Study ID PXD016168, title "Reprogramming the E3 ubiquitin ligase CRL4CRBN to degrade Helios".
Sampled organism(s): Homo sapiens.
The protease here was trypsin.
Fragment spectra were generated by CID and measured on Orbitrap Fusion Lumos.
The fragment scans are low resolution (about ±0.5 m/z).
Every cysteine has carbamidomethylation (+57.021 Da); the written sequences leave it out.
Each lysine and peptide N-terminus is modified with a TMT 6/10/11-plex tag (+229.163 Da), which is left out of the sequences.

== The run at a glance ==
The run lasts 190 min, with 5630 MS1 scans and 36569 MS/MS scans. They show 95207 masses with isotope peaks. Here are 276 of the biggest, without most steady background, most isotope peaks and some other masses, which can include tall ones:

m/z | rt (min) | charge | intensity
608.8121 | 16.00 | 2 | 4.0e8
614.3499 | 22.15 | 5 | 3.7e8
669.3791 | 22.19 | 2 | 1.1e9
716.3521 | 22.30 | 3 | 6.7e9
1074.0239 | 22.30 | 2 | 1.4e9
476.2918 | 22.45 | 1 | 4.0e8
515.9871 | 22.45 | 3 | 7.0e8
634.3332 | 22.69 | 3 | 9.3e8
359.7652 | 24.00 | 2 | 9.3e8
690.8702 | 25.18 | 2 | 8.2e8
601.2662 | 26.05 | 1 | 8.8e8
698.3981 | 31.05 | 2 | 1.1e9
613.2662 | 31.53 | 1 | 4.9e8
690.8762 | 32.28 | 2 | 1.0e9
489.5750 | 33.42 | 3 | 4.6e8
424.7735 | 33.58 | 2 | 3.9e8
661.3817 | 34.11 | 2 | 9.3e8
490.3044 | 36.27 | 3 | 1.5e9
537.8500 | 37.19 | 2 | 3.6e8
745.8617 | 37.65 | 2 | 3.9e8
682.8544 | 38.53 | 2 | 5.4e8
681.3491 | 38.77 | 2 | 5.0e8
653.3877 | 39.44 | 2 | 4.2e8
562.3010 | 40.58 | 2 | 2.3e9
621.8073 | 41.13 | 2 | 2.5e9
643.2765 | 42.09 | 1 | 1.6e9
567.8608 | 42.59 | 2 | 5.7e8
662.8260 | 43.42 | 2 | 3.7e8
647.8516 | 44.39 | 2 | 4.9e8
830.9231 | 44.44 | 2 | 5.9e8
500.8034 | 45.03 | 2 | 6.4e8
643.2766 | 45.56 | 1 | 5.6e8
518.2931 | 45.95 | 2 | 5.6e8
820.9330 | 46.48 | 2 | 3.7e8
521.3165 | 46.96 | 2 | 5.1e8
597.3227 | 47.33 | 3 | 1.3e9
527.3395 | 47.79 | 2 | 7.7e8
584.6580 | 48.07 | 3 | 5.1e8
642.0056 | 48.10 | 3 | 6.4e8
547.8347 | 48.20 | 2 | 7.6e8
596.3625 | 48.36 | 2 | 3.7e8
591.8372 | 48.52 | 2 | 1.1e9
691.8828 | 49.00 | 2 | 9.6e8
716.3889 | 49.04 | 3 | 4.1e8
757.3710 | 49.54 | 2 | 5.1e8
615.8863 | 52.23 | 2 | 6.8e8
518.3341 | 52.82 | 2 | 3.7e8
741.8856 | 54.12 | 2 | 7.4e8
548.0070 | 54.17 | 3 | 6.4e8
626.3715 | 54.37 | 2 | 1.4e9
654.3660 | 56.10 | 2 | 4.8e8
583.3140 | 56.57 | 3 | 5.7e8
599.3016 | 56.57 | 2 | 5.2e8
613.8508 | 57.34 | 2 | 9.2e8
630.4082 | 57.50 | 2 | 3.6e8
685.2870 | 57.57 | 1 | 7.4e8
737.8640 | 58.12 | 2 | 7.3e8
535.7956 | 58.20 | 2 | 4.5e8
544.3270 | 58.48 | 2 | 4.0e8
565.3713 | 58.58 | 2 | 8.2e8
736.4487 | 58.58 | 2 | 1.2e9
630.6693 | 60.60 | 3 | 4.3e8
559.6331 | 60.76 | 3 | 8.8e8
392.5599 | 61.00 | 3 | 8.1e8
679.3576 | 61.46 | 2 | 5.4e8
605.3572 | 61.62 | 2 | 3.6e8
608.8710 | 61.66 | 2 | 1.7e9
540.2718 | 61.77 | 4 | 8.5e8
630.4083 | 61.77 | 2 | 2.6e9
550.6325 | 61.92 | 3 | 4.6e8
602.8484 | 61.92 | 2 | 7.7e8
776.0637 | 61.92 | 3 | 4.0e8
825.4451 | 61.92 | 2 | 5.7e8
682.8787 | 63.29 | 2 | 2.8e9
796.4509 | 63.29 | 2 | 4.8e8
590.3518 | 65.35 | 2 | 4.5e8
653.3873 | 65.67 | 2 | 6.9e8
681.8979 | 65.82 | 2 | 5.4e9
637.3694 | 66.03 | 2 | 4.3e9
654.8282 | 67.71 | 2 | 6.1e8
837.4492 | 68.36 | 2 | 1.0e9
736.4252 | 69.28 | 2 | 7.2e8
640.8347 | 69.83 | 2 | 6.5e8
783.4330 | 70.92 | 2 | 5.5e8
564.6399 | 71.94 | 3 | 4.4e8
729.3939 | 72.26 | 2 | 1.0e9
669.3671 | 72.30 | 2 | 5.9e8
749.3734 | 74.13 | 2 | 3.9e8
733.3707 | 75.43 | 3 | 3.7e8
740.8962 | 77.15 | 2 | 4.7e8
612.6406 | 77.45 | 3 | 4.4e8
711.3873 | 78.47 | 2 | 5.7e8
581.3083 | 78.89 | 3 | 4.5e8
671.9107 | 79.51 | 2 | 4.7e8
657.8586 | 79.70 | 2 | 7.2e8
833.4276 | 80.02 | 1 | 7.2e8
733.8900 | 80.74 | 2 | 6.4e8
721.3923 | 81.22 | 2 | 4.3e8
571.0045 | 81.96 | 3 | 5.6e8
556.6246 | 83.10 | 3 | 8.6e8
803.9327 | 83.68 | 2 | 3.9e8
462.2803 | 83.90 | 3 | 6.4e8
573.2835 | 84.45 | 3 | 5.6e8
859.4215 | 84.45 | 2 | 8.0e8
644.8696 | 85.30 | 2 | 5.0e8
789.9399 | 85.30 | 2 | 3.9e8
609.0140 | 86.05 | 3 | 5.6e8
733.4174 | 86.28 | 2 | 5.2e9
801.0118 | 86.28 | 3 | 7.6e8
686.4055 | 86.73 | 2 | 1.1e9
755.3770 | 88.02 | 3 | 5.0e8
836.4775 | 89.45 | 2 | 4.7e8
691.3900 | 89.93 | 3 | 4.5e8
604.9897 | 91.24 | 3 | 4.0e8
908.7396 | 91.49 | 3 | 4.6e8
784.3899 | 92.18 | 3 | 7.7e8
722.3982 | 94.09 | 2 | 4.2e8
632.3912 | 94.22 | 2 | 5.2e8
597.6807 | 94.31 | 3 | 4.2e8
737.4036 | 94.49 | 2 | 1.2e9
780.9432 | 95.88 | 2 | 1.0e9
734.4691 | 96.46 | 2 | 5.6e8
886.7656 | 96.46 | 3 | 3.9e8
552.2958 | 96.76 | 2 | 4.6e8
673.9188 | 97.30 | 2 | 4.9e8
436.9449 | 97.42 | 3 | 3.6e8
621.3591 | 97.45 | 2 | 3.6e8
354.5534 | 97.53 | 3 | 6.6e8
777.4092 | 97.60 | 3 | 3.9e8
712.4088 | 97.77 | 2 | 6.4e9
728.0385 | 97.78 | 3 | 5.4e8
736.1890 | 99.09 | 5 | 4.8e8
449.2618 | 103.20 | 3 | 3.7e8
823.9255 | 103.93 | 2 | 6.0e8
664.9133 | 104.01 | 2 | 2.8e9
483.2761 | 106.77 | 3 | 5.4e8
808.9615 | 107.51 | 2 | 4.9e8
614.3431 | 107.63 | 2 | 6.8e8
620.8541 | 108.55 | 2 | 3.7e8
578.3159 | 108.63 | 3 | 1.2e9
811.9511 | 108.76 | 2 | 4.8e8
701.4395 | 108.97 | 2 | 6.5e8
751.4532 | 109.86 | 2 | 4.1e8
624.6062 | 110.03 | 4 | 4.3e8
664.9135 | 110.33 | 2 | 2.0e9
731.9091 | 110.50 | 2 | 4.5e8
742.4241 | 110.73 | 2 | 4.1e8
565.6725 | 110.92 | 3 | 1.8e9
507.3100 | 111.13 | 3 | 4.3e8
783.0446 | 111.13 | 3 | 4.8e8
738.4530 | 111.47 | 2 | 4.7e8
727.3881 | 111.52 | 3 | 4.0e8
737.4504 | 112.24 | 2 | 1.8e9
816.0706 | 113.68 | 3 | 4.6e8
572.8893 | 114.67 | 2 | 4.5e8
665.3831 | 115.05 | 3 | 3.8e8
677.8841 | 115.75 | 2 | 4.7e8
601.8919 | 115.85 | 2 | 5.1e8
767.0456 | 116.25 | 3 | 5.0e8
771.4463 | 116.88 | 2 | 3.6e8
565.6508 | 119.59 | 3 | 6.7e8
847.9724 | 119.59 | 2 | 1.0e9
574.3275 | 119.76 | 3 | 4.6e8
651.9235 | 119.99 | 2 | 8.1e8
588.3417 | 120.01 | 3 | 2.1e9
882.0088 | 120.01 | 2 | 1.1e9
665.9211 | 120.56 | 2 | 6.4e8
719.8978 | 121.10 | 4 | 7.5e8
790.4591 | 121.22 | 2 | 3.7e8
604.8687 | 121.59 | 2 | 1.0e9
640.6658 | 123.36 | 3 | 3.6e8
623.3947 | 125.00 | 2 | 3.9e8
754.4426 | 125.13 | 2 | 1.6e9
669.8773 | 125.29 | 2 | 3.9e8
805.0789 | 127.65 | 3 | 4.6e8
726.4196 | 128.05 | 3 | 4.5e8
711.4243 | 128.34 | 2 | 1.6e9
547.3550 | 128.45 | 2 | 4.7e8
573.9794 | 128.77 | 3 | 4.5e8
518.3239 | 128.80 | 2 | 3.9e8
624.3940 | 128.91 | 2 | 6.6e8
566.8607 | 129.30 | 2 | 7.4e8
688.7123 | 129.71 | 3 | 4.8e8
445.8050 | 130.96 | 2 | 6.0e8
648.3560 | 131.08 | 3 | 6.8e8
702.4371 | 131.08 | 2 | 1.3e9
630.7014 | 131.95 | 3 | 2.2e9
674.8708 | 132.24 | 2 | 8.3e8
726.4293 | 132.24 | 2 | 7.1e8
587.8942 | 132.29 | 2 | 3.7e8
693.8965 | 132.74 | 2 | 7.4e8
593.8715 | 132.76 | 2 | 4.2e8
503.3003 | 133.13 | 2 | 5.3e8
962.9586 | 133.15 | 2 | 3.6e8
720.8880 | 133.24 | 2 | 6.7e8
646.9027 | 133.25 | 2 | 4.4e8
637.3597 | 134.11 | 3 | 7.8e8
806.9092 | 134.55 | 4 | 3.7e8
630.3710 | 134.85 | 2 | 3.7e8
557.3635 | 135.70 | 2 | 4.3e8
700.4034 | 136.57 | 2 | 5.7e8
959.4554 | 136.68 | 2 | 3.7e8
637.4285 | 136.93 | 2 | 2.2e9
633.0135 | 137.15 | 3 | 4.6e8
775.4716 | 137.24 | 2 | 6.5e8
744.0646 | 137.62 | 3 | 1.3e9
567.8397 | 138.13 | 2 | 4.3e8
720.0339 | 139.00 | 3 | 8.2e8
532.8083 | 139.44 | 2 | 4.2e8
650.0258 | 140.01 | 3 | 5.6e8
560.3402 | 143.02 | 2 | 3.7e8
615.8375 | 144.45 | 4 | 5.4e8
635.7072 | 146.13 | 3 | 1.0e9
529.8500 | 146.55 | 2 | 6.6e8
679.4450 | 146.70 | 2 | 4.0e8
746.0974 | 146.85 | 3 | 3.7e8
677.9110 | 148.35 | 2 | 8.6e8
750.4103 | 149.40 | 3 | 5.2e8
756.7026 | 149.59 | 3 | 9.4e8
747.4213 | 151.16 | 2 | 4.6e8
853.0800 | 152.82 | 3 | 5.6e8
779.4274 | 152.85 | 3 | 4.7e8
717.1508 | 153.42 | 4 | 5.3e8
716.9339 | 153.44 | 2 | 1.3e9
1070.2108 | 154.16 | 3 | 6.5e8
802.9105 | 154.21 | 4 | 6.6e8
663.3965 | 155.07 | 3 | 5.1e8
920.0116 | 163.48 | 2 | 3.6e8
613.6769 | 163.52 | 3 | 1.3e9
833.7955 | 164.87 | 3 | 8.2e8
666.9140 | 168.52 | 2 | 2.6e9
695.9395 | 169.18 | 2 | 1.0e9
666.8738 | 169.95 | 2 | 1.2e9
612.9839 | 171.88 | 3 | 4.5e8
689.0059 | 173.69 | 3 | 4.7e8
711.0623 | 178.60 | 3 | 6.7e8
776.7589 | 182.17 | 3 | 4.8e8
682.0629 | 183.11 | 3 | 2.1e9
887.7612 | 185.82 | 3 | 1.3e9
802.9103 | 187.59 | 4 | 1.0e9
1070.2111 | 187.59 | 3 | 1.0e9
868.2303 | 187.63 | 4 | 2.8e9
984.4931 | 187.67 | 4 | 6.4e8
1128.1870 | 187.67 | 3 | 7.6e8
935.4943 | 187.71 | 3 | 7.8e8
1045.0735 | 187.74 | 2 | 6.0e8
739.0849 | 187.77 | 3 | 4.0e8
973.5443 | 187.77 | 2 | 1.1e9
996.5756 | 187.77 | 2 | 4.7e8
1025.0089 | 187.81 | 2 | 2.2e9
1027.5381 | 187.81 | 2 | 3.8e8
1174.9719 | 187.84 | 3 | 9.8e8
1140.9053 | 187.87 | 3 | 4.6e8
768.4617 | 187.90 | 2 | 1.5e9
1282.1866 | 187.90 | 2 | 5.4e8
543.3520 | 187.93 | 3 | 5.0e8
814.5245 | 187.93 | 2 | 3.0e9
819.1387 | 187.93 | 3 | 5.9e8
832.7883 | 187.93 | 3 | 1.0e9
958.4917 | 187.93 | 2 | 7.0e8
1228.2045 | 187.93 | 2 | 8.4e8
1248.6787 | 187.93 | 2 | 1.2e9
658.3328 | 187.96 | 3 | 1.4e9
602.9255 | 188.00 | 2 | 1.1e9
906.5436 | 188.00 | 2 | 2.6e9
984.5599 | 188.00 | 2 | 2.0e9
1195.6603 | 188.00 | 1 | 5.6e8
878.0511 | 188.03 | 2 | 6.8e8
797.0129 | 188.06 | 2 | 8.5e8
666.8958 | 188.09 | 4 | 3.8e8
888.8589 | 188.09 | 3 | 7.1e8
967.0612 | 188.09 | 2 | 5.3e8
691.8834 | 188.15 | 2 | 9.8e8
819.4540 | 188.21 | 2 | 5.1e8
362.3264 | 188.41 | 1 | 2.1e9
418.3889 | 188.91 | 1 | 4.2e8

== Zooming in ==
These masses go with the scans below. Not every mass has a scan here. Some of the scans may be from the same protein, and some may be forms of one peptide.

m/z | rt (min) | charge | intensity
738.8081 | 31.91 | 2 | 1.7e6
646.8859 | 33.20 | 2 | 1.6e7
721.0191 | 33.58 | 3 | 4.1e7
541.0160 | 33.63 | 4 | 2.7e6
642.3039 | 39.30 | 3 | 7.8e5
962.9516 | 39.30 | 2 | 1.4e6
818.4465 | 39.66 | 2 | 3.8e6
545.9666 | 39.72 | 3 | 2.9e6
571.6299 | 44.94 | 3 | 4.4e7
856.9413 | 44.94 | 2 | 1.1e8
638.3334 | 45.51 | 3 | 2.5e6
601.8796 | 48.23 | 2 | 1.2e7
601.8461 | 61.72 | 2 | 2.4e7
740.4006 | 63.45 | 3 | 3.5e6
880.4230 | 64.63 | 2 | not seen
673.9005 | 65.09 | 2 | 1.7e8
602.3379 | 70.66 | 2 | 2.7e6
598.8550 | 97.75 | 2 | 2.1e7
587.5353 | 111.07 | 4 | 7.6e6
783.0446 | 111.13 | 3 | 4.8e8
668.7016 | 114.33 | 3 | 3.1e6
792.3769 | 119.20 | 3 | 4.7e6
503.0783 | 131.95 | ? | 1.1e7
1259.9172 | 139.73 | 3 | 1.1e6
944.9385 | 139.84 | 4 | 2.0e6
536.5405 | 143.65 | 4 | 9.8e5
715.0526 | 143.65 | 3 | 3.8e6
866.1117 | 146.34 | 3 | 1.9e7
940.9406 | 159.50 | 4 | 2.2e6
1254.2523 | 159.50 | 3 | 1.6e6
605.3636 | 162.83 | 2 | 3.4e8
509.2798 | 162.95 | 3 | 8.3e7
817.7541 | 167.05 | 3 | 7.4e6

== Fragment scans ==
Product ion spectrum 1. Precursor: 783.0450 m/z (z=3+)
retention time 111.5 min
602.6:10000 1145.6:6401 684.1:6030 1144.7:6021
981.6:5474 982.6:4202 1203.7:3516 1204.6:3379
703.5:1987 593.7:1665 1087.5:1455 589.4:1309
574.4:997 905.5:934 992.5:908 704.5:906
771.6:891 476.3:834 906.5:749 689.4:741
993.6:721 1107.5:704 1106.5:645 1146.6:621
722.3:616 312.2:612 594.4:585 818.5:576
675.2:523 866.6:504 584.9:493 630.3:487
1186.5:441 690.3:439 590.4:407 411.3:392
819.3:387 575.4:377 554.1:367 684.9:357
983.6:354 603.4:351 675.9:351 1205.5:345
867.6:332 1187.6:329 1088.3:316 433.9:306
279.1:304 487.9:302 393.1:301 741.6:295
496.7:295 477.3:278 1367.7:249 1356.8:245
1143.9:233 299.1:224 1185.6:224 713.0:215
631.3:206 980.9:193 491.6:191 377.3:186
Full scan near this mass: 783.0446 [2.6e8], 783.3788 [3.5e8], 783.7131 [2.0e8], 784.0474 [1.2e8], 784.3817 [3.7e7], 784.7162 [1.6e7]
Candidate peptides:
1. FVINYDYPNSSEDYVHR | 0.99
From: Probable ATP-dependent RNA helicase DDX17 (DDX17, Q92841)
Fragment assignments: 312.2 = y2, 377.3 = b1, 411.3 = y3, 476.3 = b2, 477.3 = b2 iso1, 496.7 = y8^2+, 574.4 = y4, 575.4 = y4 iso1, 589.4 = b3, 590.4 = b3 iso1, 593.7 = y10-H2O^2+ or y10-NH3^2+, 602.6 = y10^2+, 684.1 = y11^2+, 689.4 = y5, 690.3 = y5 iso1, 703.5 = b4, 704.5 = b4 iso1, 713.0 = b10-H2O^2+, 741.6 = y12^2+, 818.5 = y6, 819.3 = y6 iso1, 866.6 = b5, 867.6 = b5 iso1, 905.5 = y7, 981.6 = b6, 982.6 = b6 iso1, 992.5 = y8, 993.6 = y8 iso1, 1087.5 = b16^2+, 1106.5 = y9, 1144.7 = b7, 1185.6 = y10-H2O, 1203.7 = y10

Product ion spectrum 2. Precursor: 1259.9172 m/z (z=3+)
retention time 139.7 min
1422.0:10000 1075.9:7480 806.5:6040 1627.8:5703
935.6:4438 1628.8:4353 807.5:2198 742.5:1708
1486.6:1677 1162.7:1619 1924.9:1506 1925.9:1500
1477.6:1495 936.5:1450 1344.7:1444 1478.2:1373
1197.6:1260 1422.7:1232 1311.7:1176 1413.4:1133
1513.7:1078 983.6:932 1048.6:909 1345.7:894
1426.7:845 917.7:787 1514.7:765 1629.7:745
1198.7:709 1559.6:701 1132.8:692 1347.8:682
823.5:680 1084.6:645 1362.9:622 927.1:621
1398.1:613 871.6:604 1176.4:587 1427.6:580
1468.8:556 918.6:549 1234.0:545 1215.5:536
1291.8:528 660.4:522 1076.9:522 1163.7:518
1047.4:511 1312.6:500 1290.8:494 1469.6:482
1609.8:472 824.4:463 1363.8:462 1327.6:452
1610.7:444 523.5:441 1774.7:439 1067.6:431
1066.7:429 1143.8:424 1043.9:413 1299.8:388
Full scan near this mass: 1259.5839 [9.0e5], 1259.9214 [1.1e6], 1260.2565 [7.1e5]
Candidate peptides:
1. DSDIYCTLNDSNPSLCN[Deamidated]SEAENIEPSVM[Oxidation]K | 0.35
2. DSDIYCTLNDSN[Deamidated]PSLCNSEAENIEPSVM[Oxidation]K | 0.30
3. DSDIYCTLNDSNPSLCNSEAENIEPSVM[Oxidation]K at M+1 | 0.15
4. DSDIYCTLN[Deamidated]DSNPSLCNSEAENIEPSVM[Oxidation]K | 0.05
From: Histone-lysine N-methyltransferase SETD2 (SETD2, Q9BYW2)
Fragment assignments (best match): 523.5 = y2, 660.4 = b4, 806.5 = y5, 807.5 = y5 iso1, 823.5 = b5, 824.4 = b5 iso1, 935.6 = y6, 936.5 = y6 iso1, 983.6 = b6 or y15^2+, 1048.6 = y7, 1075.9 = y17^2+, 1084.6 = b7, 1162.7 = y8, 1163.7 = y8 iso1, 1197.6 = b8, 1198.7 = b8 iso1, 1234.0 = y20^2+, 1291.8 = y9, 1311.7 = b9, 1312.6 = b9 iso1, 1344.7 = y10-H2O, 1345.7 = y10-H2O iso1, 1347.8 = y22^2+, 1362.9 = y10, 1363.8 = y10 iso1, 1398.1 = y23^2+, 1413.4 = b23-H2O^2+, 1422.0 = b23^2+, 1426.7 = b10, 1427.6 = b10 iso1, 1478.2 = y24^2+, 1486.6 = b24^2+, 1513.7 = b11, 1514.7 = b11 iso1, 1559.6 = y25^2+, 1609.8 = b12-H2O, 1627.8 = b12, 1628.8 = b12 iso1, 1924.9 = b15, 1925.9 = b15 iso1

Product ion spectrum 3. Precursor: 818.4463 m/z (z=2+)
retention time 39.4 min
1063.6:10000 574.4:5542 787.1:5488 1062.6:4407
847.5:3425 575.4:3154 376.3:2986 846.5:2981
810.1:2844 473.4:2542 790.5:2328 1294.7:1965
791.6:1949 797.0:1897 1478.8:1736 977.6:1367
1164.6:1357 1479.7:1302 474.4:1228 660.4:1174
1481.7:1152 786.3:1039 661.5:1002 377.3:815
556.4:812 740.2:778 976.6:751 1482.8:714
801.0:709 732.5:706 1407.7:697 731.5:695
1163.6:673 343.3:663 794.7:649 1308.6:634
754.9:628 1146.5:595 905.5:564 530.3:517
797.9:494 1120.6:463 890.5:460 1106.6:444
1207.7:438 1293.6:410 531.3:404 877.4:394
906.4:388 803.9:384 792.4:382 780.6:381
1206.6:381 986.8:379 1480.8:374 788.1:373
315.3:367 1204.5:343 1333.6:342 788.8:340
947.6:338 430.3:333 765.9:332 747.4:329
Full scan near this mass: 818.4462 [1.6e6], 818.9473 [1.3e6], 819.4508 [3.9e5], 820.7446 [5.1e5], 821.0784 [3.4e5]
Candidate peptides:
1. LSTEADTDTPK | 0.99
From: Histone-lysine N-methyltransferase SETD2 (SETD2, Q9BYW2)
Fragment assignments: 315.3 = a1, 343.3 = b1, 376.3 = y1, 377.3 = y1 iso1, 430.3 = b2, 473.4 = y2, 531.3 = b3, 556.4 = y3-H2O, 574.4 = y3, 660.4 = b4, 731.5 = b5, 790.5 = y5, 846.5 = b6, 905.5 = y6, 906.4 = y6 iso1, 947.6 = b7, 976.6 = y7, 1062.6 = b8, 1146.5 = b9-NH3, 1163.6 = b9, 1206.6 = y9, 1293.6 = y10

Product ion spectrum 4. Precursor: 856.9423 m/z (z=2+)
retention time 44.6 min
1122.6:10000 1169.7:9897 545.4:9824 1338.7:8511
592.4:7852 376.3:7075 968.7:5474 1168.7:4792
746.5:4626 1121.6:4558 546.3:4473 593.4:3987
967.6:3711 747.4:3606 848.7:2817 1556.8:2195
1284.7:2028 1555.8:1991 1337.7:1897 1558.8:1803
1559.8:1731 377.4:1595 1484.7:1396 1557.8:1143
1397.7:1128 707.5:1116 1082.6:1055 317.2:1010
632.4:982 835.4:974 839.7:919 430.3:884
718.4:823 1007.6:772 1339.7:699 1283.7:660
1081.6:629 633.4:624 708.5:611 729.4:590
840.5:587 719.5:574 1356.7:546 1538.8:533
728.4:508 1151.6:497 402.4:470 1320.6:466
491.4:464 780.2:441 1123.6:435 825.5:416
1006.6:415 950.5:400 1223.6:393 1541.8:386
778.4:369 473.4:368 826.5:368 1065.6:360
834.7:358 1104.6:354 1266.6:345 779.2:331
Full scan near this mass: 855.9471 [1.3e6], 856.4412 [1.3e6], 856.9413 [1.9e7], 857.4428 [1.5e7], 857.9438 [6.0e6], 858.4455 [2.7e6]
Candidate peptides:
1. SIDSNPYDTDK | 0.99
From: Vesicle-fusing ATPase (NSF, P46459)
Fragment assignments: 317.2 = b1, 376.3 = y1, 377.4 = y1 iso1, 402.4 = a2, 430.3 = b2, 473.4 = y2-H2O, 491.4 = y2, 545.4 = b3, 546.3 = b3 iso1, 592.4 = y3, 593.4 = y3 iso1, 632.4 = b4, 707.5 = y4, 708.5 = y4 iso1, 718.4 = a5, 728.4 = b5-H2O, 729.4 = b5-NH3, 746.5 = b5, 825.5 = b6-H2O, 950.5 = y6-NH3, 967.6 = y6, 1006.6 = b7, 1081.6 = y7, 1104.6 = b8-NH3, 1121.6 = b8, 1151.6 = y8-NH3, 1168.7 = y8, 1266.6 = y9-NH3, 1283.7 = y9, 1320.6 = b10-NH3, 1337.7 = b10

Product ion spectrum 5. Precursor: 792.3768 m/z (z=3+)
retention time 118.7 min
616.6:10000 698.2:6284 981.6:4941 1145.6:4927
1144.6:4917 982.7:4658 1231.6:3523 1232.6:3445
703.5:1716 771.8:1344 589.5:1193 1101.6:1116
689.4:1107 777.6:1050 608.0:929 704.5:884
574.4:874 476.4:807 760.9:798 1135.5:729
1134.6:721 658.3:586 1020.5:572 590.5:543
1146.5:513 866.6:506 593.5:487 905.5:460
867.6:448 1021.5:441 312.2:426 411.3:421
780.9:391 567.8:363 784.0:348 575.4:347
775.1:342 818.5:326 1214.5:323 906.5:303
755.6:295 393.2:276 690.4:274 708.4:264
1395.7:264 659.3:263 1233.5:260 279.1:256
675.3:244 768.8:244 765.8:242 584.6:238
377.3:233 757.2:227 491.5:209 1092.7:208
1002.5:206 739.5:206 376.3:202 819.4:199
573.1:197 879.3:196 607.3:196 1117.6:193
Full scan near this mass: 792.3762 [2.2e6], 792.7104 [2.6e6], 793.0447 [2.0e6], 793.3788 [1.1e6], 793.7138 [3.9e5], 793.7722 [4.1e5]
Against scan 1, this peptide measures about 28.00 Da heavier. The peaks in common include scan 1's b6, b7, y2, y3, y4, y5, y6 and y7. Shifted by that mass, divided by the ion's charge: scan 1's y8 to 1020.5, y9 to 1134.6, y10 to 1231.6, y10^2+ to 616.6, y11^2+ to 698.2.
Candidate peptides:
1. FVINYDYPNS[Formyl]SEDYVHR | 0.75
2. FVINYDYPNSS[Formyl]EDYVHR | 0.15
From: Probable ATP-dependent RNA helicase DDX17 (DDX17, Q92841)
Fragment assignments (best match): 312.2 = y2, 377.3 = b1, 411.3 = y3, 476.4 = b2, 567.8 = y9^2+, 574.4 = y4, 575.4 = y4 iso1, 589.5 = b3, 590.5 = b3 iso1, 616.6 = y10^2+, 689.4 = y5, 690.4 = y5 iso1, 698.2 = y11^2+, 703.5 = b4, 704.5 = b4 iso1, 755.6 = y12^2+, 818.5 = y6, 819.4 = y6 iso1, 866.6 = b5, 905.5 = y7, 906.5 = y7 iso1, 981.6 = b6, 1002.5 = y8-H2O, 1020.5 = y8, 1021.5 = y8 iso1, 1134.6 = y9, 1144.6 = b7, 1231.6 = y10, 1232.6 = y10 iso1

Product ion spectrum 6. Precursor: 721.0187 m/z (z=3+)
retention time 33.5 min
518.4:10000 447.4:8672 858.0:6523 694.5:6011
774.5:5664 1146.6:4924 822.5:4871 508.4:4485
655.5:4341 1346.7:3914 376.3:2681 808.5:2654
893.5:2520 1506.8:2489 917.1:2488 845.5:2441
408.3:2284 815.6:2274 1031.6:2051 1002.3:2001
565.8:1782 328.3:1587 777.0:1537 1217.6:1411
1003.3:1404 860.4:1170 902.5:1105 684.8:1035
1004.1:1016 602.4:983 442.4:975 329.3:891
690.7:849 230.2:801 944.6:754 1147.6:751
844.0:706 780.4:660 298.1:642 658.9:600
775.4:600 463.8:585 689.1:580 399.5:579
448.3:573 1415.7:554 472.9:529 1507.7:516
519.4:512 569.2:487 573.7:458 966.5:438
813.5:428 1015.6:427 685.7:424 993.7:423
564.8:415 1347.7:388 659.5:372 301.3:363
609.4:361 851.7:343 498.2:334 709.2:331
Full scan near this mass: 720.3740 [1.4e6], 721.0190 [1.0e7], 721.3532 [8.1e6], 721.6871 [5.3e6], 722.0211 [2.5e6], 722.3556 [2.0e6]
Candidate peptides:
1. VLCGDAGEDAECHAAK | 0.99
From: Importin-8 (IPO8, O15397)
Fragment assignments: 301.3 = a1, 328.3 = y4^2+, 376.3 = y1, 408.3 = y5^2+, 442.4 = b2, 447.4 = y2, 448.3 = y2 iso1, 472.9 = y6^2+, 508.4 = y7^2+, 518.4 = y3, 519.4 = y3 iso1, 564.8 = b9-H2O^2+, 565.8 = y8^2+, 602.4 = b3, 609.4 = b10^2+, 655.5 = y4, 658.9 = y10^2+, 659.5 = b4, 694.5 = y11^2+, 774.5 = b5, 775.4 = b5 iso1, 780.4 = y13^2+, 813.5 = b13-H2O^2+, 815.6 = y5, 822.5 = b13^2+, 845.5 = b6, 858.0 = b14^2+, 860.4 = y14^2+, 893.5 = b15^2+, 902.5 = b7, 917.1 = y15^2+, 944.6 = y6, 1015.6 = y7, 1031.6 = b8, 1146.6 = b9, 1147.6 = b9 iso1, 1217.6 = b10, 1346.7 = b11, 1347.7 = b11 iso1, 1506.8 = b12, 1507.7 = b12 iso1

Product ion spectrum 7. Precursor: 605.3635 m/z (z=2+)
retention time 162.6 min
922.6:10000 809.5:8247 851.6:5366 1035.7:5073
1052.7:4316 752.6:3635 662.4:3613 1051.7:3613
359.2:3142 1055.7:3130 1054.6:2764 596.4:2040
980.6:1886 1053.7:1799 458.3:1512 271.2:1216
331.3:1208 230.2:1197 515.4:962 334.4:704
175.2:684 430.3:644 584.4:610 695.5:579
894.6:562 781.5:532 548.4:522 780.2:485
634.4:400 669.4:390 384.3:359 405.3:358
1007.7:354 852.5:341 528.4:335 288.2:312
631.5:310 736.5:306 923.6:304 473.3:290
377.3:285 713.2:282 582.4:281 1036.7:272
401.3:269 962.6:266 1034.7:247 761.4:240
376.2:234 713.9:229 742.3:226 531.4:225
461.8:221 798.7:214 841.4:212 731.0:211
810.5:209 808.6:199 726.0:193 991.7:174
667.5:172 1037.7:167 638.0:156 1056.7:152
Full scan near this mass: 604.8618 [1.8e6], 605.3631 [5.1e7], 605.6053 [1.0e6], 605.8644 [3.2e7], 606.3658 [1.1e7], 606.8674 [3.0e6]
Candidate peptides:
1. EVGFFIIR | 0.99
From: GRB2-related adapter protein 2 (GRAP2, O75791)
Fragment assignments: 175.2 = y1, 271.2 = y2-NH3, 288.2 = y2, 331.3 = a1, 359.2 = b1, 384.3 = y3-NH3, 401.3 = y3, 430.3 = a2, 458.3 = b2, 515.4 = b3, 531.4 = y4-NH3, 548.4 = y4, 596.4 = precursor-H2O^2+, 634.4 = a4, 662.4 = b4, 695.5 = y5, 752.6 = y6, 809.5 = b5, 810.5 = b5 iso1, 851.6 = y7, 852.5 = y7 iso1, 894.6 = a6, 922.6 = b6, 923.6 = b6 iso1, 1035.7 = b7, 1036.7 = b7 iso1

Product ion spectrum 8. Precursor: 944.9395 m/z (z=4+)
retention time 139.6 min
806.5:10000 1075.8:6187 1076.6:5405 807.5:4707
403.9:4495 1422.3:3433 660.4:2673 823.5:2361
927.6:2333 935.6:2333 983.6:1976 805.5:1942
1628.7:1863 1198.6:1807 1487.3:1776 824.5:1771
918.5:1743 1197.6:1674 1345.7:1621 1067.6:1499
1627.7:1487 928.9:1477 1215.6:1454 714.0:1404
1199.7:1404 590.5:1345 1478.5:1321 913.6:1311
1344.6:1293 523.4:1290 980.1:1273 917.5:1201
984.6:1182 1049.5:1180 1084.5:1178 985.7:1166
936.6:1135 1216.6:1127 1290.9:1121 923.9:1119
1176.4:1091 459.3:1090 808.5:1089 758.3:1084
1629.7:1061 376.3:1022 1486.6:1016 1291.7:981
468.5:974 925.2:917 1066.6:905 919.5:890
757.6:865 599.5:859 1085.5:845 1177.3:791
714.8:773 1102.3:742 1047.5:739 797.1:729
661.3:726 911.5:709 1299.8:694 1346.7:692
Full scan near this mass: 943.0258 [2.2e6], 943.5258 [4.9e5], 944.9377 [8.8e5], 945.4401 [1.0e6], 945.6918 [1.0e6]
Candidate peptides:
1. DSDIYCTLNDSNPSLCNSEAENIEPSVM[Oxidation]K | 0.90
From: Histone-lysine N-methyltransferase SETD2 (SETD2, Q9BYW2)
Fragment assignments: 376.3 = y1, 403.9 = y5^2+, 468.5 = y6^2+, 523.4 = y2, 660.4 = b4, 661.3 = b4 iso1, 714.0 = b10^2+, 757.6 = b11^2+, 806.5 = y5, 807.5 = y5 iso1, 823.5 = b5, 917.5 = y6-H2O, 935.6 = y6, 936.6 = y6 iso1, 983.6 = b6 or y15^2+, 1066.6 = b7-H2O or y17-H2O^2+, 1075.8 = y17^2+, 1084.5 = b7, 1085.5 = b7 iso1, 1176.4 = y19^2+, 1197.6 = b8, 1290.9 = y21^2+, 1291.7 = y9, 1627.7 = b12, 1628.7 = b12 iso1

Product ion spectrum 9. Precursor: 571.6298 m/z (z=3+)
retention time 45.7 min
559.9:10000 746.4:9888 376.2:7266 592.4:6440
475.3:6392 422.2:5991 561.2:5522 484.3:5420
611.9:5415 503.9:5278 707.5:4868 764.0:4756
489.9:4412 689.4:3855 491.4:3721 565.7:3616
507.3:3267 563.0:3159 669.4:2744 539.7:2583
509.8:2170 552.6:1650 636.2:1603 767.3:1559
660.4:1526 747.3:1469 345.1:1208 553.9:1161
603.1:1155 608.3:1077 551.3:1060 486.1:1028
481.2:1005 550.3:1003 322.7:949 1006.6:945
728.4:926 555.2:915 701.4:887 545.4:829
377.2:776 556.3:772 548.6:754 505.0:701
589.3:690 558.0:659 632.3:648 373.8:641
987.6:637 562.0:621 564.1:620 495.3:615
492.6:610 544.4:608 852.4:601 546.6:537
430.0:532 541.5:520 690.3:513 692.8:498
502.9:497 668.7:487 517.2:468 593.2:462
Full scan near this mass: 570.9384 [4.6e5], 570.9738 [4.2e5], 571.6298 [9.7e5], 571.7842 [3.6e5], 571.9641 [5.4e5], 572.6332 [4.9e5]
Same neutral mass as scan 4, in a different charge state. Recurring here: scan 4's b3, b4, b5, b7, y1, y2, y3 and y4.
Candidate peptides:
1. SIDSNPYDTDK | 0.99
From: Vesicle-fusing ATPase (NSF, P46459)
Fragment assignments: 373.8 = b5^2+, 376.2 = y1, 377.2 = y1 iso1, 422.2 = b6^2+, 484.3 = y6^2+, 491.4 = y2, 503.9 = b7^2+, 541.5 = y7^2+, 545.4 = b3, 561.2 = b8^2+, 565.7 = precursor-H2O^3+, 592.4 = y3, 593.2 = y3 iso1, 611.9 = b9^2+, 632.3 = b4, 660.4 = b10-H2O^2+, 669.4 = b10^2+, 707.5 = y4, 728.4 = b5-H2O, 746.4 = b5, 747.3 = b5 iso1, 852.4 = y5-H2O, 1006.6 = b7

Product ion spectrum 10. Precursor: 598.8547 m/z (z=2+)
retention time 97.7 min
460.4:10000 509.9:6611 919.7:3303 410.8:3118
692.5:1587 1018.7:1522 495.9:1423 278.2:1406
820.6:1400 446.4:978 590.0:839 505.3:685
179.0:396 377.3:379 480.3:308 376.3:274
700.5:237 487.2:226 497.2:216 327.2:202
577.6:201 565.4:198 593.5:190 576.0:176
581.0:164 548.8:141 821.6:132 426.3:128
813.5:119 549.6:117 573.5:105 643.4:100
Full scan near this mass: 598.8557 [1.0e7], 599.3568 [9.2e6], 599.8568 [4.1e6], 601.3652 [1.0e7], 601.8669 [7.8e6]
Candidate peptides:
1. LHIVQVVC | 0.99
From: Chloride intracellular channel protein 1 (CLIC1, O00299)
Fragment assignments: 179.0 = y1, 278.2 = y2, 377.3 = y3, 410.8 = b5^2+, 460.4 = b6^2+, 480.3 = b2, 487.2 = y4-H2O, 505.3 = y4, 509.9 = b7^2+, 565.4 = a3, 590.0 = precursor-H2O^2+, 593.5 = b3, 692.5 = b4, 700.5 = y6-NH3, 820.6 = b5, 821.6 = b5 iso1, 919.7 = b6, 1018.7 = b7

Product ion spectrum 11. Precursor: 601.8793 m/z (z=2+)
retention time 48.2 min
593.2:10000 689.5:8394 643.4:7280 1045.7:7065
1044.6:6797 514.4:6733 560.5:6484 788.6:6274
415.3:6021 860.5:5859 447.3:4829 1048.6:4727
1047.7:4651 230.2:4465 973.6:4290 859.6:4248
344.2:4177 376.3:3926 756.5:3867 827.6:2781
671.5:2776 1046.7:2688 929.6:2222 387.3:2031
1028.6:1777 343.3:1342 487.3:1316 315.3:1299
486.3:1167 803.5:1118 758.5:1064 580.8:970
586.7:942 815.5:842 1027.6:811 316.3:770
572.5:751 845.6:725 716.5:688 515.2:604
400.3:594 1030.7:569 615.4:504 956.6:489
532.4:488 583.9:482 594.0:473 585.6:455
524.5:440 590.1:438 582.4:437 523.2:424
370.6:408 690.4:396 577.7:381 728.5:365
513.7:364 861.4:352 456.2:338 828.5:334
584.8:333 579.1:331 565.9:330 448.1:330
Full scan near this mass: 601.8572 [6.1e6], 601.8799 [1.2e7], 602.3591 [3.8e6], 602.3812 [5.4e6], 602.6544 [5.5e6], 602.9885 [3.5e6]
Candidate peptides:
1. NAVELAK | 0.99
From: Importin-8 (IPO8, O15397) (or a close relative)
Fragment assignments: 344.2 = b1, 376.3 = y1, 387.3 = a2, 415.3 = b2, 447.3 = y2, 486.3 = a3, 514.4 = b3, 560.5 = y3, 593.2 = precursor-H2O^2+, 615.4 = a4, 643.4 = b4, 671.5 = y4-H2O, 689.5 = y4, 690.4 = y4 iso1, 728.5 = a5, 756.5 = b5, 788.6 = y5, 827.6 = b6, 828.5 = b6 iso1, 859.6 = y6

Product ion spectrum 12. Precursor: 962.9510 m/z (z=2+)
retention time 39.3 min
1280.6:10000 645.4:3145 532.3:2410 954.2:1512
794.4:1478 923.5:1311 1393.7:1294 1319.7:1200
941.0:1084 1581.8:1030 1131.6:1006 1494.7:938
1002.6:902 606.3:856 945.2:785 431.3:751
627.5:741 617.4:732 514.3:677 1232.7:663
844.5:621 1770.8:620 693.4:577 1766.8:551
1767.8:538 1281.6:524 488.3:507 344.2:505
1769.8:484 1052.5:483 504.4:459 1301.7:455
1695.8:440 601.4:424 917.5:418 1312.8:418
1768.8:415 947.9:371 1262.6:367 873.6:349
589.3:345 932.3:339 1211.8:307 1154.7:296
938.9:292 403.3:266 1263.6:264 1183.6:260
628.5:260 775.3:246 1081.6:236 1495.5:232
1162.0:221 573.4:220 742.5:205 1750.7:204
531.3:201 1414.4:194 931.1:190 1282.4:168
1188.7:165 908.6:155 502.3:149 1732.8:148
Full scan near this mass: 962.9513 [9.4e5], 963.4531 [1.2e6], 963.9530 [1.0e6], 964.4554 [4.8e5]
Candidate peptides:
1. NSTLPMEETSPCSSR | 0.99
From: Histone-lysine N-methyltransferase SETD2 (SETD2, Q9BYW2)
Fragment assignments: 344.2 = b1, 403.3 = a2, 431.3 = b2, 504.4 = a3, 514.3 = b3-H2O, 532.3 = b3, 589.3 = y5-NH3, 606.3 = y5, 617.4 = a4, 627.5 = b4-H2O, 645.4 = b4, 693.4 = y6, 742.5 = b5, 794.4 = y7, 873.6 = b6, 923.5 = y8, 954.2 = precursor-H2O^2+, 1002.6 = b7, 1052.5 = y9, 1131.6 = b8, 1183.6 = y10, 1232.7 = b9, 1262.6 = y11-H2O, 1280.6 = y11, 1281.6 = y11 iso1, 1301.7 = b10-H2O, 1319.7 = b10, 1393.7 = y12, 1494.7 = y13, 1495.5 = y13 iso1, 1581.8 = y14, 1732.8 = b14-H2O, 1750.7 = b14

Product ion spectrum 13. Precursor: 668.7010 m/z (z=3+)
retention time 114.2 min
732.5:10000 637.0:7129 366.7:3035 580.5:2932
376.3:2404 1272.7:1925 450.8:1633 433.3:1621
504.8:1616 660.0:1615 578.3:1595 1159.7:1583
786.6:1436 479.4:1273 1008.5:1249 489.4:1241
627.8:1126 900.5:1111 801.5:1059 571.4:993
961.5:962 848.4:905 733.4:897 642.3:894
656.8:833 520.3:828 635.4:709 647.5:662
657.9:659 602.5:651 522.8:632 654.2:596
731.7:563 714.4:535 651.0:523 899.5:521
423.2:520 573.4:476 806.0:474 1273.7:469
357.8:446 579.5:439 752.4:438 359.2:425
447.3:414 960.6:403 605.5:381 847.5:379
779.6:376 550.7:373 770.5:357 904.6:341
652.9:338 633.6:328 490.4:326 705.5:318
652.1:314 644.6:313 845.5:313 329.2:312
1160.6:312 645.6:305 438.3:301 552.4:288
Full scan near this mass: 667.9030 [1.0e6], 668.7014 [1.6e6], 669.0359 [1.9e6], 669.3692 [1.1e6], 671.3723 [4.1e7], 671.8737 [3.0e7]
Candidate peptides:
1. ETIVEVGSDLPDSGK | 0.99
From: Histone-lysine N-methyltransferase SETD2 (SETD2, Q9BYW2)
Fragment assignments: 366.7 = y5^2+, 376.3 = y1, 423.2 = y6^2+, 433.3 = y2, 450.8 = b6^2+, 479.4 = b7^2+, 520.3 = y3, 522.8 = b8^2+, 571.4 = b9-H2O^2+, 573.4 = b3, 580.5 = b9^2+, 602.5 = y10^2+, 627.8 = b10-H2O^2+, 635.4 = y4, 637.0 = b10^2+, 714.4 = y5-H2O, 732.5 = y5, 733.4 = y5 iso1, 786.6 = b13^2+, 801.5 = b5, 806.0 = b14-H2O^2+, 845.5 = y6, 900.5 = b6, 960.6 = y7, 1159.7 = b9, 1160.6 = b9 iso1, 1272.7 = b10, 1273.7 = b10 iso1

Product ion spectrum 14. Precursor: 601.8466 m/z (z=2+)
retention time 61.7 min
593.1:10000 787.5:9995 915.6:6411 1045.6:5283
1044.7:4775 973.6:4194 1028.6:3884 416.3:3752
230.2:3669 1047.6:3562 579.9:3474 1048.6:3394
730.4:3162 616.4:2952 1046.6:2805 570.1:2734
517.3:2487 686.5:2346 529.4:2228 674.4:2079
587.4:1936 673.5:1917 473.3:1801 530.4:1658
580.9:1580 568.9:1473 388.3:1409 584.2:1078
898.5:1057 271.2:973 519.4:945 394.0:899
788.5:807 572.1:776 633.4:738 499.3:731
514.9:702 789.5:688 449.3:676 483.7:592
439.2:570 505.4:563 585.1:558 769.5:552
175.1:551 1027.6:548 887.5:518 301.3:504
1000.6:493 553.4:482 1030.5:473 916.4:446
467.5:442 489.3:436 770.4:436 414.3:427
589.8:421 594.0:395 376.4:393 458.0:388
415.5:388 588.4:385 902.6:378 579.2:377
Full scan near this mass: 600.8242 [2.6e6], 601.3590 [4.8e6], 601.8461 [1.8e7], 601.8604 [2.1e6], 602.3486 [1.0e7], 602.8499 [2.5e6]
Candidate peptides:
1. WTVNGQLR | 0.99
From: Histone-lysine N-methyltransferase SETD2 (SETD2, Q9BYW2)
Fragment assignments: 175.1 = y1, 271.2 = y2-NH3, 388.3 = a1, 416.3 = y3 or b1, 473.3 = y4, 489.3 = a2, 499.3 = b2-H2O, 517.3 = b2, 587.4 = y5, 593.1 = precursor-H2O^2+, 616.4 = b3, 686.5 = y6, 730.4 = b4, 787.5 = y7, 788.5 = y7 iso1, 887.5 = a6, 898.5 = b6-NH3, 915.6 = b6, 916.4 = b6 iso1, 1000.6 = a7, 1028.6 = b7

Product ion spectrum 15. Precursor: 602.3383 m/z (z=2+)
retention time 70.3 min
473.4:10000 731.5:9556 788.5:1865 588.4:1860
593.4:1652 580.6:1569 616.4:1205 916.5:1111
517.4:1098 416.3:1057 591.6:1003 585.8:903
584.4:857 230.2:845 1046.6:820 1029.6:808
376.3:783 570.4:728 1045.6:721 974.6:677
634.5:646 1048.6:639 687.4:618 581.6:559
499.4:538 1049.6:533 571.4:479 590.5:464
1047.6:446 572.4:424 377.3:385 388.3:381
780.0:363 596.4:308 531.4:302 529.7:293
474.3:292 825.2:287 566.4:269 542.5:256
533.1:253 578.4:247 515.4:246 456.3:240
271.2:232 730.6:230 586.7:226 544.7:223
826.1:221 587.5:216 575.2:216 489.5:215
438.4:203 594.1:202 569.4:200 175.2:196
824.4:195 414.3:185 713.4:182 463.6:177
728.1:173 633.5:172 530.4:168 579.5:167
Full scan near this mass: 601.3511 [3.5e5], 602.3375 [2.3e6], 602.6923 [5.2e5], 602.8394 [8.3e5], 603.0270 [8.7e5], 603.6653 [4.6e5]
Compared with scan 14, this peptide measures about 0.98 Da heavier. The peaks in common include scan 14's b2, b3, y1 and y4.
Candidate peptides:
1. WTVN[Deamidated]GQLR | 0.90
2. WTVNGQ[Deamidated]LR | 0.05
From: Histone-lysine N-methyltransferase SETD2 (SETD2, Q9BYW2)
Fragment assignments (best match): 175.2 = y1, 271.2 = y2-NH3, 388.3 = a1, 416.3 = y3 or b1, 456.3 = y4-NH3, 473.4 = y4, 474.3 = y4 iso1, 489.5 = a2, 499.4 = b2-H2O, 517.4 = b2, 588.4 = a3 or y5, 593.4 = precursor-H2O^2+, 616.4 = b3, 687.4 = y6, 713.4 = b4-H2O, 731.5 = b4, 788.5 = y7 or b5, 916.5 = b6, 1029.6 = b7

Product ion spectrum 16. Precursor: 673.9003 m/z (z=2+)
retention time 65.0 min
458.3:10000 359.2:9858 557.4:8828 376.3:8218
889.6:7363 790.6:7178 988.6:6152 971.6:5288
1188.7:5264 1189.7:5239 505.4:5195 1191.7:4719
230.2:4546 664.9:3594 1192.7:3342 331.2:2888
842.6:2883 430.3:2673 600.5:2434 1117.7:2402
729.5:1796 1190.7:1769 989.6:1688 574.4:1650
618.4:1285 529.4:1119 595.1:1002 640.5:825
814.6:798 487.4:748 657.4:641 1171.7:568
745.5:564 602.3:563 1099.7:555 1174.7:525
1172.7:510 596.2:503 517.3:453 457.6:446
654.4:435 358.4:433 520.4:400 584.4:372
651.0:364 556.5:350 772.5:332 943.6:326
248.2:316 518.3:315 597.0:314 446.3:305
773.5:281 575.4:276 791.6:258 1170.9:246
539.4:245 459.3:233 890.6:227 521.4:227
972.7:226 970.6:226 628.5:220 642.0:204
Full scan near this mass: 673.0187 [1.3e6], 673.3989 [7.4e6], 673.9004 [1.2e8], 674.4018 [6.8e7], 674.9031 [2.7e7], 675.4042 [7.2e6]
Candidate peptides:
1. EVVDGLEK | 0.80
2. something else | 0.20
From: Catechol O-methyltransferase (COMT, P21964), if the peptide is right
Fragment assignments: 331.2 = a1, 359.2 = b1, 376.3 = y1, 430.3 = a2, 458.3 = b2, 459.3 = b2 iso1, 487.4 = y2-H2O, 505.4 = y2, 529.4 = a3, 539.4 = b3-H2O, 557.4 = b3, 600.5 = y3-H2O, 618.4 = y3, 654.4 = b4-H2O, 657.4 = y4-H2O, 664.9 = precursor-H2O^2+, 729.5 = b5, 772.5 = y5-H2O, 790.6 = y5, 791.6 = y5 iso1, 814.6 = a6, 842.6 = b6, 889.6 = y6, 890.6 = y6 iso1, 943.6 = a7, 970.6 = y7-H2O, 971.6 = b7, 972.7 = b7 iso1, 988.6 = y7, 989.6 = y7 iso1

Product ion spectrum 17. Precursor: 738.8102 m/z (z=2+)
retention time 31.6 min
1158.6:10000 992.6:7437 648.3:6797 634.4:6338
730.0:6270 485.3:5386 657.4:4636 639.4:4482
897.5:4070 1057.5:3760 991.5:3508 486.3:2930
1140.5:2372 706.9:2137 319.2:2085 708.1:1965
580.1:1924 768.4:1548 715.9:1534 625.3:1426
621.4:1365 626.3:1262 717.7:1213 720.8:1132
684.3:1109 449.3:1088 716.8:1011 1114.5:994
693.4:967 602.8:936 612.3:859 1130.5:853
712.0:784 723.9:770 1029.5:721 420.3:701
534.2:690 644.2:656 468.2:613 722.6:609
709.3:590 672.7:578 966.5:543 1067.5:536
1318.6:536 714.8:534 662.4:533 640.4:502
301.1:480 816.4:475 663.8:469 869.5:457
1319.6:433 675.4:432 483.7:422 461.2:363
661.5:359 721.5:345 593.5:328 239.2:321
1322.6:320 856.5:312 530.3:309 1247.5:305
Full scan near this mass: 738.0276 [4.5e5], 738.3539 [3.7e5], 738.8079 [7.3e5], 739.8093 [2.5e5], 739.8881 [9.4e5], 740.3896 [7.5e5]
Candidate peptides:
1. GSSCFECTHY | 0.99
From: Catechol O-methyltransferase (COMT, P21964)
Fragment assignments: 301.1 = y2-H2O, 319.2 = y2, 420.3 = y3, 461.2 = b3, 593.5 = a4, 621.4 = b4, 648.3 = b9^2+, 730.0 = precursor-H2O^2+, 768.4 = b5, 856.5 = y6, 869.5 = a6, 897.5 = b6, 1029.5 = a7, 1057.5 = b7, 1130.5 = a8, 1140.5 = b8-H2O, 1158.6 = b8

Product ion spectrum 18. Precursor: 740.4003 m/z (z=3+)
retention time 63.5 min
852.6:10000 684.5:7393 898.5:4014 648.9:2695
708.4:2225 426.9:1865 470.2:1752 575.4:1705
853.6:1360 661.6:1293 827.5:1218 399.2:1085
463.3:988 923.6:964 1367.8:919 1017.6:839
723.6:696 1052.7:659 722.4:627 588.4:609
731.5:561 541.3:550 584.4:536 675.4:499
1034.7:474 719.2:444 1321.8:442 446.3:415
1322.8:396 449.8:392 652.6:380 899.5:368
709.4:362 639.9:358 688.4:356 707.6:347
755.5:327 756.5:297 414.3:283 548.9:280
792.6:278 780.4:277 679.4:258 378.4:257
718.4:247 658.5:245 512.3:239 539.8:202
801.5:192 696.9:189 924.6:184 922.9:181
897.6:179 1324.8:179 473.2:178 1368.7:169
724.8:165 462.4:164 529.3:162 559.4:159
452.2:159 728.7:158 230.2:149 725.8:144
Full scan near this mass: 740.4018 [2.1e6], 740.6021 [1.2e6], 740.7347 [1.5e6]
Candidate peptides:
1. ESAAPAAAPTAEAPPPSVVTR | 0.99
From: Probable ATP-dependent RNA helicase DDX17 (DDX17, Q92841)
Fragment assignments: 378.4 = y7^2+, 426.9 = y8^2+, 446.3 = b2, 539.8 = b10-H2O^2+, 548.9 = b10^2+, 575.4 = b11-H2O^2+, 584.4 = b11^2+, 588.4 = b4, 639.9 = b12-H2O^2+, 648.9 = b12^2+, 652.6 = y13-H2O^2+, 658.5 = y6, 661.6 = y13^2+, 675.4 = b13-H2O^2+, 684.5 = b13^2+, 723.6 = y15-H2O^2+, 755.5 = y7, 756.5 = b6, 827.5 = b7, 852.6 = y8, 853.6 = y8 iso1, 898.5 = b8, 899.5 = b8 iso1, 923.6 = y9, 924.6 = y9 iso1, 1034.7 = y10-H2O, 1052.7 = y10, 1321.8 = y13, 1322.8 = y13 iso1, 1367.8 = b13, 1368.7 = b13 iso1

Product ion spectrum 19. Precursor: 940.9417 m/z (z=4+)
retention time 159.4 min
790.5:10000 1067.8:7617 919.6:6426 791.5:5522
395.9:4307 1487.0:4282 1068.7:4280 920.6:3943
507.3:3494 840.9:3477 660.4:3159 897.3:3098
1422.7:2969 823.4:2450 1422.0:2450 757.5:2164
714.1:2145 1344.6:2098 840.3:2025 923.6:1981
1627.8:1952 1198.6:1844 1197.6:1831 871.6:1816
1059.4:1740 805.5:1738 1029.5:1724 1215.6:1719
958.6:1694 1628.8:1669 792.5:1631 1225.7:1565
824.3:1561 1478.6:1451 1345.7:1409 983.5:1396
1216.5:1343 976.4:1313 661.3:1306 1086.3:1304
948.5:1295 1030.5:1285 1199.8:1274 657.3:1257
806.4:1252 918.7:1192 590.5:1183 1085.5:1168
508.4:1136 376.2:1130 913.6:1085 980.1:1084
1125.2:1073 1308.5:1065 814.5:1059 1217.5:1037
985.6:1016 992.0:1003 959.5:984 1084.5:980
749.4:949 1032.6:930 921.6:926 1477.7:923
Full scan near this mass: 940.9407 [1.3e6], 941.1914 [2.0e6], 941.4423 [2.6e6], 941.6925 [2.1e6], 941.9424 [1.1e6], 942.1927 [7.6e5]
Compared with scan 8, the neutral mass is about 15.99 Da lighter. Recurring here: scan 8's b4, b5, b7, b8 and y1. Moved by the same mass, divided by the ion's charge: scan 8's y2 to 507.3, y5 to 790.5, y5^2+ to 395.9, y6 to 919.6, y17^2+ to 1067.8.
Candidate peptides:
1. DSDIYCTLNDSNPSLCNSEAENIEPSVMK | 0.90
From: Histone-lysine N-methyltransferase SETD2 (SETD2, Q9BYW2)
Fragment assignments: 376.2 = y1, 395.9 = y5^2+, 507.3 = y2, 508.4 = y2 iso1, 660.4 = b4, 661.3 = b4 iso1, 790.5 = y5, 791.5 = y5 iso1, 814.5 = b12^2+, 823.4 = b5, 824.3 = b5 iso1, 919.6 = y6, 920.6 = y6 iso1, 983.5 = b6, 1032.6 = y7, 1067.8 = y17^2+, 1084.5 = b7, 1197.6 = b8, 1225.7 = y20^2+, 1422.0 = b23^2+, 1627.8 = b12 or b27^2+

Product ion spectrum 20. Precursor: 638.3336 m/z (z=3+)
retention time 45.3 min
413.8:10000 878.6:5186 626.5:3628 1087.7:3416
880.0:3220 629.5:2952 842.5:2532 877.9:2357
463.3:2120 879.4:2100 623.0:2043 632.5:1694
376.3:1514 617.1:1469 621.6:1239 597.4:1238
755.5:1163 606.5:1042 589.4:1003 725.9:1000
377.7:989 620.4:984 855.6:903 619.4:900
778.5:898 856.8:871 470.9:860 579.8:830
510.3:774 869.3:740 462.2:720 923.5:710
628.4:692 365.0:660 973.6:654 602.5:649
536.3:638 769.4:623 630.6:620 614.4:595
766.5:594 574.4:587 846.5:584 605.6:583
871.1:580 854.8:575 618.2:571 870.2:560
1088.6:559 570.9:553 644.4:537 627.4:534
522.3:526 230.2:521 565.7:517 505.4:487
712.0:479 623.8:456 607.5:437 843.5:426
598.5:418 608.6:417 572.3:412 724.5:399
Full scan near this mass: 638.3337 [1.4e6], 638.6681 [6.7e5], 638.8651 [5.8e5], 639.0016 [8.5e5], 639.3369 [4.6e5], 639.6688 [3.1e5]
Candidate peptides:
1. S[Formyl]IRPDNMSEYSK | 0.85
2. something else | 0.15
From: Histone deacetylase 1 (HDAC1, Q13547) (or a close relative)
Fragment assignments: 376.3 = y1, 413.8 = b5^2+, 463.3 = y2, 470.9 = b6^2+, 536.3 = b7^2+, 579.8 = b8^2+, 597.4 = b3-NH3, 598.5 = b3-NH3 iso1, 614.4 = b3, 626.5 = y3, 627.4 = y3 iso1, 632.5 = precursor-H2O^3+, 644.4 = b9^2+, 725.9 = b10^2+, 755.5 = y4, 769.4 = b11^2+, 842.5 = y5, 843.5 = y5 iso1, 923.5 = b6-NH3, 973.6 = y6, 1087.7 = y7, 1088.6 = y7 iso1

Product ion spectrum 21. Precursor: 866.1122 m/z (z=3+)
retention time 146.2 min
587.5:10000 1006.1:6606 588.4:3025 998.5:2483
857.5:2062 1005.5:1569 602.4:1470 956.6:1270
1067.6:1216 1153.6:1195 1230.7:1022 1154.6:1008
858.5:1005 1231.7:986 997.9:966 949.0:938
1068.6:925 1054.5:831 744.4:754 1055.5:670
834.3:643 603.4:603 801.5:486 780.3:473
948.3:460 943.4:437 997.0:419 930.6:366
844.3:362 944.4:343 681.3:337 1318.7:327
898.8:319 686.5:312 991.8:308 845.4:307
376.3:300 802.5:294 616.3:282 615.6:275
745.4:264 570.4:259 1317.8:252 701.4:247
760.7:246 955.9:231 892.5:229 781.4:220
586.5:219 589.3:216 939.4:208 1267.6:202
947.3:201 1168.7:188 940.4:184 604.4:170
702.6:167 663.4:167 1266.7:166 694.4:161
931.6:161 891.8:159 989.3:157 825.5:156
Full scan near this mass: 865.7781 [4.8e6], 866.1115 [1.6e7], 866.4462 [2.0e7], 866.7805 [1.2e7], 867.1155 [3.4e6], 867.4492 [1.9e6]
Candidate peptides:
1. QQEELPIYSSDFEDVPNK | 0.99
From: Histone-lysine N-methyltransferase SETD2 (SETD2, Q9BYW2)
Fragment assignments: 376.3 = y1, 570.4 = y3-NH3, 587.5 = y3, 588.4 = y3 iso1, 686.5 = y4, 744.4 = b4, 745.4 = b4 iso1, 801.5 = y5, 802.5 = y5 iso1, 857.5 = b5, 858.5 = b5 iso1, 930.6 = y6, 931.6 = y6 iso1, 955.9 = b14^2+, 1005.5 = b15^2+, 1054.5 = b16^2+, 1067.6 = b7, 1068.6 = b7 iso1, 1230.7 = b8, 1231.7 = b8 iso1, 1317.8 = b9

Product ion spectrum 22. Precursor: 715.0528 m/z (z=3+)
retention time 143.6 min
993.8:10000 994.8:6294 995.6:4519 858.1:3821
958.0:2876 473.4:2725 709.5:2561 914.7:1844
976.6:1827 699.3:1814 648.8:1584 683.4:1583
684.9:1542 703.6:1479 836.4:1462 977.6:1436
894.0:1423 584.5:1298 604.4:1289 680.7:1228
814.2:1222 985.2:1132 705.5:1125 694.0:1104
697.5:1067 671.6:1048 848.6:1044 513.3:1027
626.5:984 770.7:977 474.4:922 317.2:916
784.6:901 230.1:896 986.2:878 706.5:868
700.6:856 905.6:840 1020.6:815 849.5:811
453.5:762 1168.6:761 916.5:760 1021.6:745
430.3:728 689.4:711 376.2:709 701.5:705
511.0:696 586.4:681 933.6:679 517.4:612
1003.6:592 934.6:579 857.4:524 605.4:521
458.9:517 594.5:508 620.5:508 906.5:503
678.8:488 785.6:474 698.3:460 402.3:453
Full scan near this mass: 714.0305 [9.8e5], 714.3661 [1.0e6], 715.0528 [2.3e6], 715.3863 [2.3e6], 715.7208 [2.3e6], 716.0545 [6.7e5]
Candidate peptides:
1. SISSLMGAFSGSCRPK | 0.99
From: cGMP-inhibited 3',5'-cyclic phosphodiesterase 3B (PDE3B, Q13370)
Fragment assignments: 317.2 = b1, 376.2 = y1, 402.3 = a2, 430.3 = b2, 473.4 = y2, 474.4 = y2 iso1, 511.0 = y7^2+, 517.4 = b3, 584.5 = y8^2+, 586.4 = b4-H2O, 604.4 = b4, 605.4 = b4 iso1, 648.8 = y10^2+, 770.7 = y12^2+, 814.2 = y13^2+, 848.6 = b6, 857.4 = y14^2+, 916.5 = y6-NH3, 933.6 = y6, 976.6 = b8, 977.6 = b8 iso1, 1003.6 = y7-NH3, 1020.6 = y7

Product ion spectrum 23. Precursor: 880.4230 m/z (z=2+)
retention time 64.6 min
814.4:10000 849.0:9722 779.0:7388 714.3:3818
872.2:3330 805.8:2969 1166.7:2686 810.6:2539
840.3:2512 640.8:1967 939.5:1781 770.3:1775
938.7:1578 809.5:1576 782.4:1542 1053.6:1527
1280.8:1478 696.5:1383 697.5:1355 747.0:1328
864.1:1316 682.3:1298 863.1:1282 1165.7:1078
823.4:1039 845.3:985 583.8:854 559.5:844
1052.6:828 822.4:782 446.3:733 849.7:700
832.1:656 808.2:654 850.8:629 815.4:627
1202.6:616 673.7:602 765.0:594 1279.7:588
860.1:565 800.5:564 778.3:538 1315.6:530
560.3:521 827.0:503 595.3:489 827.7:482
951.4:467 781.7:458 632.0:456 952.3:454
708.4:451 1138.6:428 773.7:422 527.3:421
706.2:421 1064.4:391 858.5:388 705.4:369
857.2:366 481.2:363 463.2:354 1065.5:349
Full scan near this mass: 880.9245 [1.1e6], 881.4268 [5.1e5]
Candidate peptides:
1. SELHIENLNM[Oxidation]EAD | 0.99
From: Basigin (BSG, P35613)
Fragment assignments: 446.3 = b2, 463.2 = y4-H2O, 481.2 = y4, 559.5 = b3, 595.3 = y5, 696.5 = b4, 708.4 = y6, 714.3 = b10^2+, 781.7 = a5, 809.5 = b5, 822.4 = y7, 938.7 = b6, 951.4 = y8, 1052.6 = b7, 1064.4 = y9, 1165.7 = b8, 1279.7 = b9

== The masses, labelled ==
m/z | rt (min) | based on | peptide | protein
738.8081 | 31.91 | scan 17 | GSSCFECTHY | COMT
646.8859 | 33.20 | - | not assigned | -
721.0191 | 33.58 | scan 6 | VLCGDAGEDAECHAAK | IPO8
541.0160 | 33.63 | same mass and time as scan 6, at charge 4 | VLCGDAGEDAECHAAK | IPO8
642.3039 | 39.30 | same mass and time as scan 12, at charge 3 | NSTLPMEETSPCSSR | SETD2
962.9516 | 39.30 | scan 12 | NSTLPMEETSPCSSR | SETD2
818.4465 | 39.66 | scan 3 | LSTEADTDTPK | SETD2
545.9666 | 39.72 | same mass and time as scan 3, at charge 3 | LSTEADTDTPK | SETD2
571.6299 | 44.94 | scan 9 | SIDSNPYDTDK | NSF
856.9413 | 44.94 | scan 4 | SIDSNPYDTDK | NSF
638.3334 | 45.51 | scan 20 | S[Formyl]IRPDNMSEYSK | HDAC1 (or a close relative)
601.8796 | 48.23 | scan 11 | NAVELAK | IPO8 (or a close relative)
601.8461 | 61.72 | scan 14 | WTVNGQLR | SETD2
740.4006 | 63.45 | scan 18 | ESAAPAAAPTAEAPPPSVVTR | DDX17
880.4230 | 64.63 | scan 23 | SELHIENLNM[Oxidation]EAD | BSG
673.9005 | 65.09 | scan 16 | EVVDGLEK (uncertain) | COMT, if the peptide is right
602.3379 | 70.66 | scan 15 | WTVN[Deamidated]GQLR (site uncertain) | SETD2
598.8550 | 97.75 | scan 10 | LHIVQVVC | CLIC1
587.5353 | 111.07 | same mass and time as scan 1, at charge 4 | FVINYDYPNSSEDYVHR | DDX17
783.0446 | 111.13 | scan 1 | FVINYDYPNSSEDYVHR | DDX17
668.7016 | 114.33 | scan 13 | ETIVEVGSDLPDSGK | SETD2
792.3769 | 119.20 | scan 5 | FVINYDYPNS[Formyl]SEDYVHR (site uncertain) | DDX17
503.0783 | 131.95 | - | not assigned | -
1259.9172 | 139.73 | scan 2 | DSDIYCTLNDSNPSLCN[Deamidated]SEAENIEPSVM[Oxidation]K (uncertain) | SETD2
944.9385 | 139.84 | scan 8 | DSDIYCTLNDSNPSLCNSEAENIEPSVM[Oxidation]K | SETD2
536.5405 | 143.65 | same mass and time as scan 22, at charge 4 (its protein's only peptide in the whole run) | SISSLMGAFSGSCRPK | PDE3B (rests on one peptide)
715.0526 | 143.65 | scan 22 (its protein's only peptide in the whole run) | SISSLMGAFSGSCRPK | PDE3B (rests on one peptide)
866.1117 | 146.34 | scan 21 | QQEELPIYSSDFEDVPNK | SETD2
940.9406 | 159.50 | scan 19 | DSDIYCTLNDSNPSLCNSEAENIEPSVMK | SETD2
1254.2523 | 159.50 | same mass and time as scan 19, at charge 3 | DSDIYCTLNDSNPSLCNSEAENIEPSVMK | SETD2
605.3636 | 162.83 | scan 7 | EVGFFIIR | GRAP2
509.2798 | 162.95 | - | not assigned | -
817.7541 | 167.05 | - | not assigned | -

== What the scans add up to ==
- Scans 1, 5 and 18: 2 peptides of Probable ATP-dependent RNA helicase DDX17 (DDX17, Q92841). These scans cover residues 36-56 and 489-505 of its 729 residues.
- Scans 2, 3, 8, 12, 13, 14, 15, 19 and 21: 6 peptides of Histone-lysine N-methyltransferase SETD2 (SETD2, Q9BYW2). These scans cover residues 790-818, 927-941, 1075-1089, 1198-1215, 1640-1647 and 1864-1874 of its 2564 residues.
- Scans 6 and 11: 2 peptides of Importin-8 (IPO8, O15397). These scans cover residues 497-503 and 725-740 of its 1037 residues. 1 of the peptides could also come from a close relative.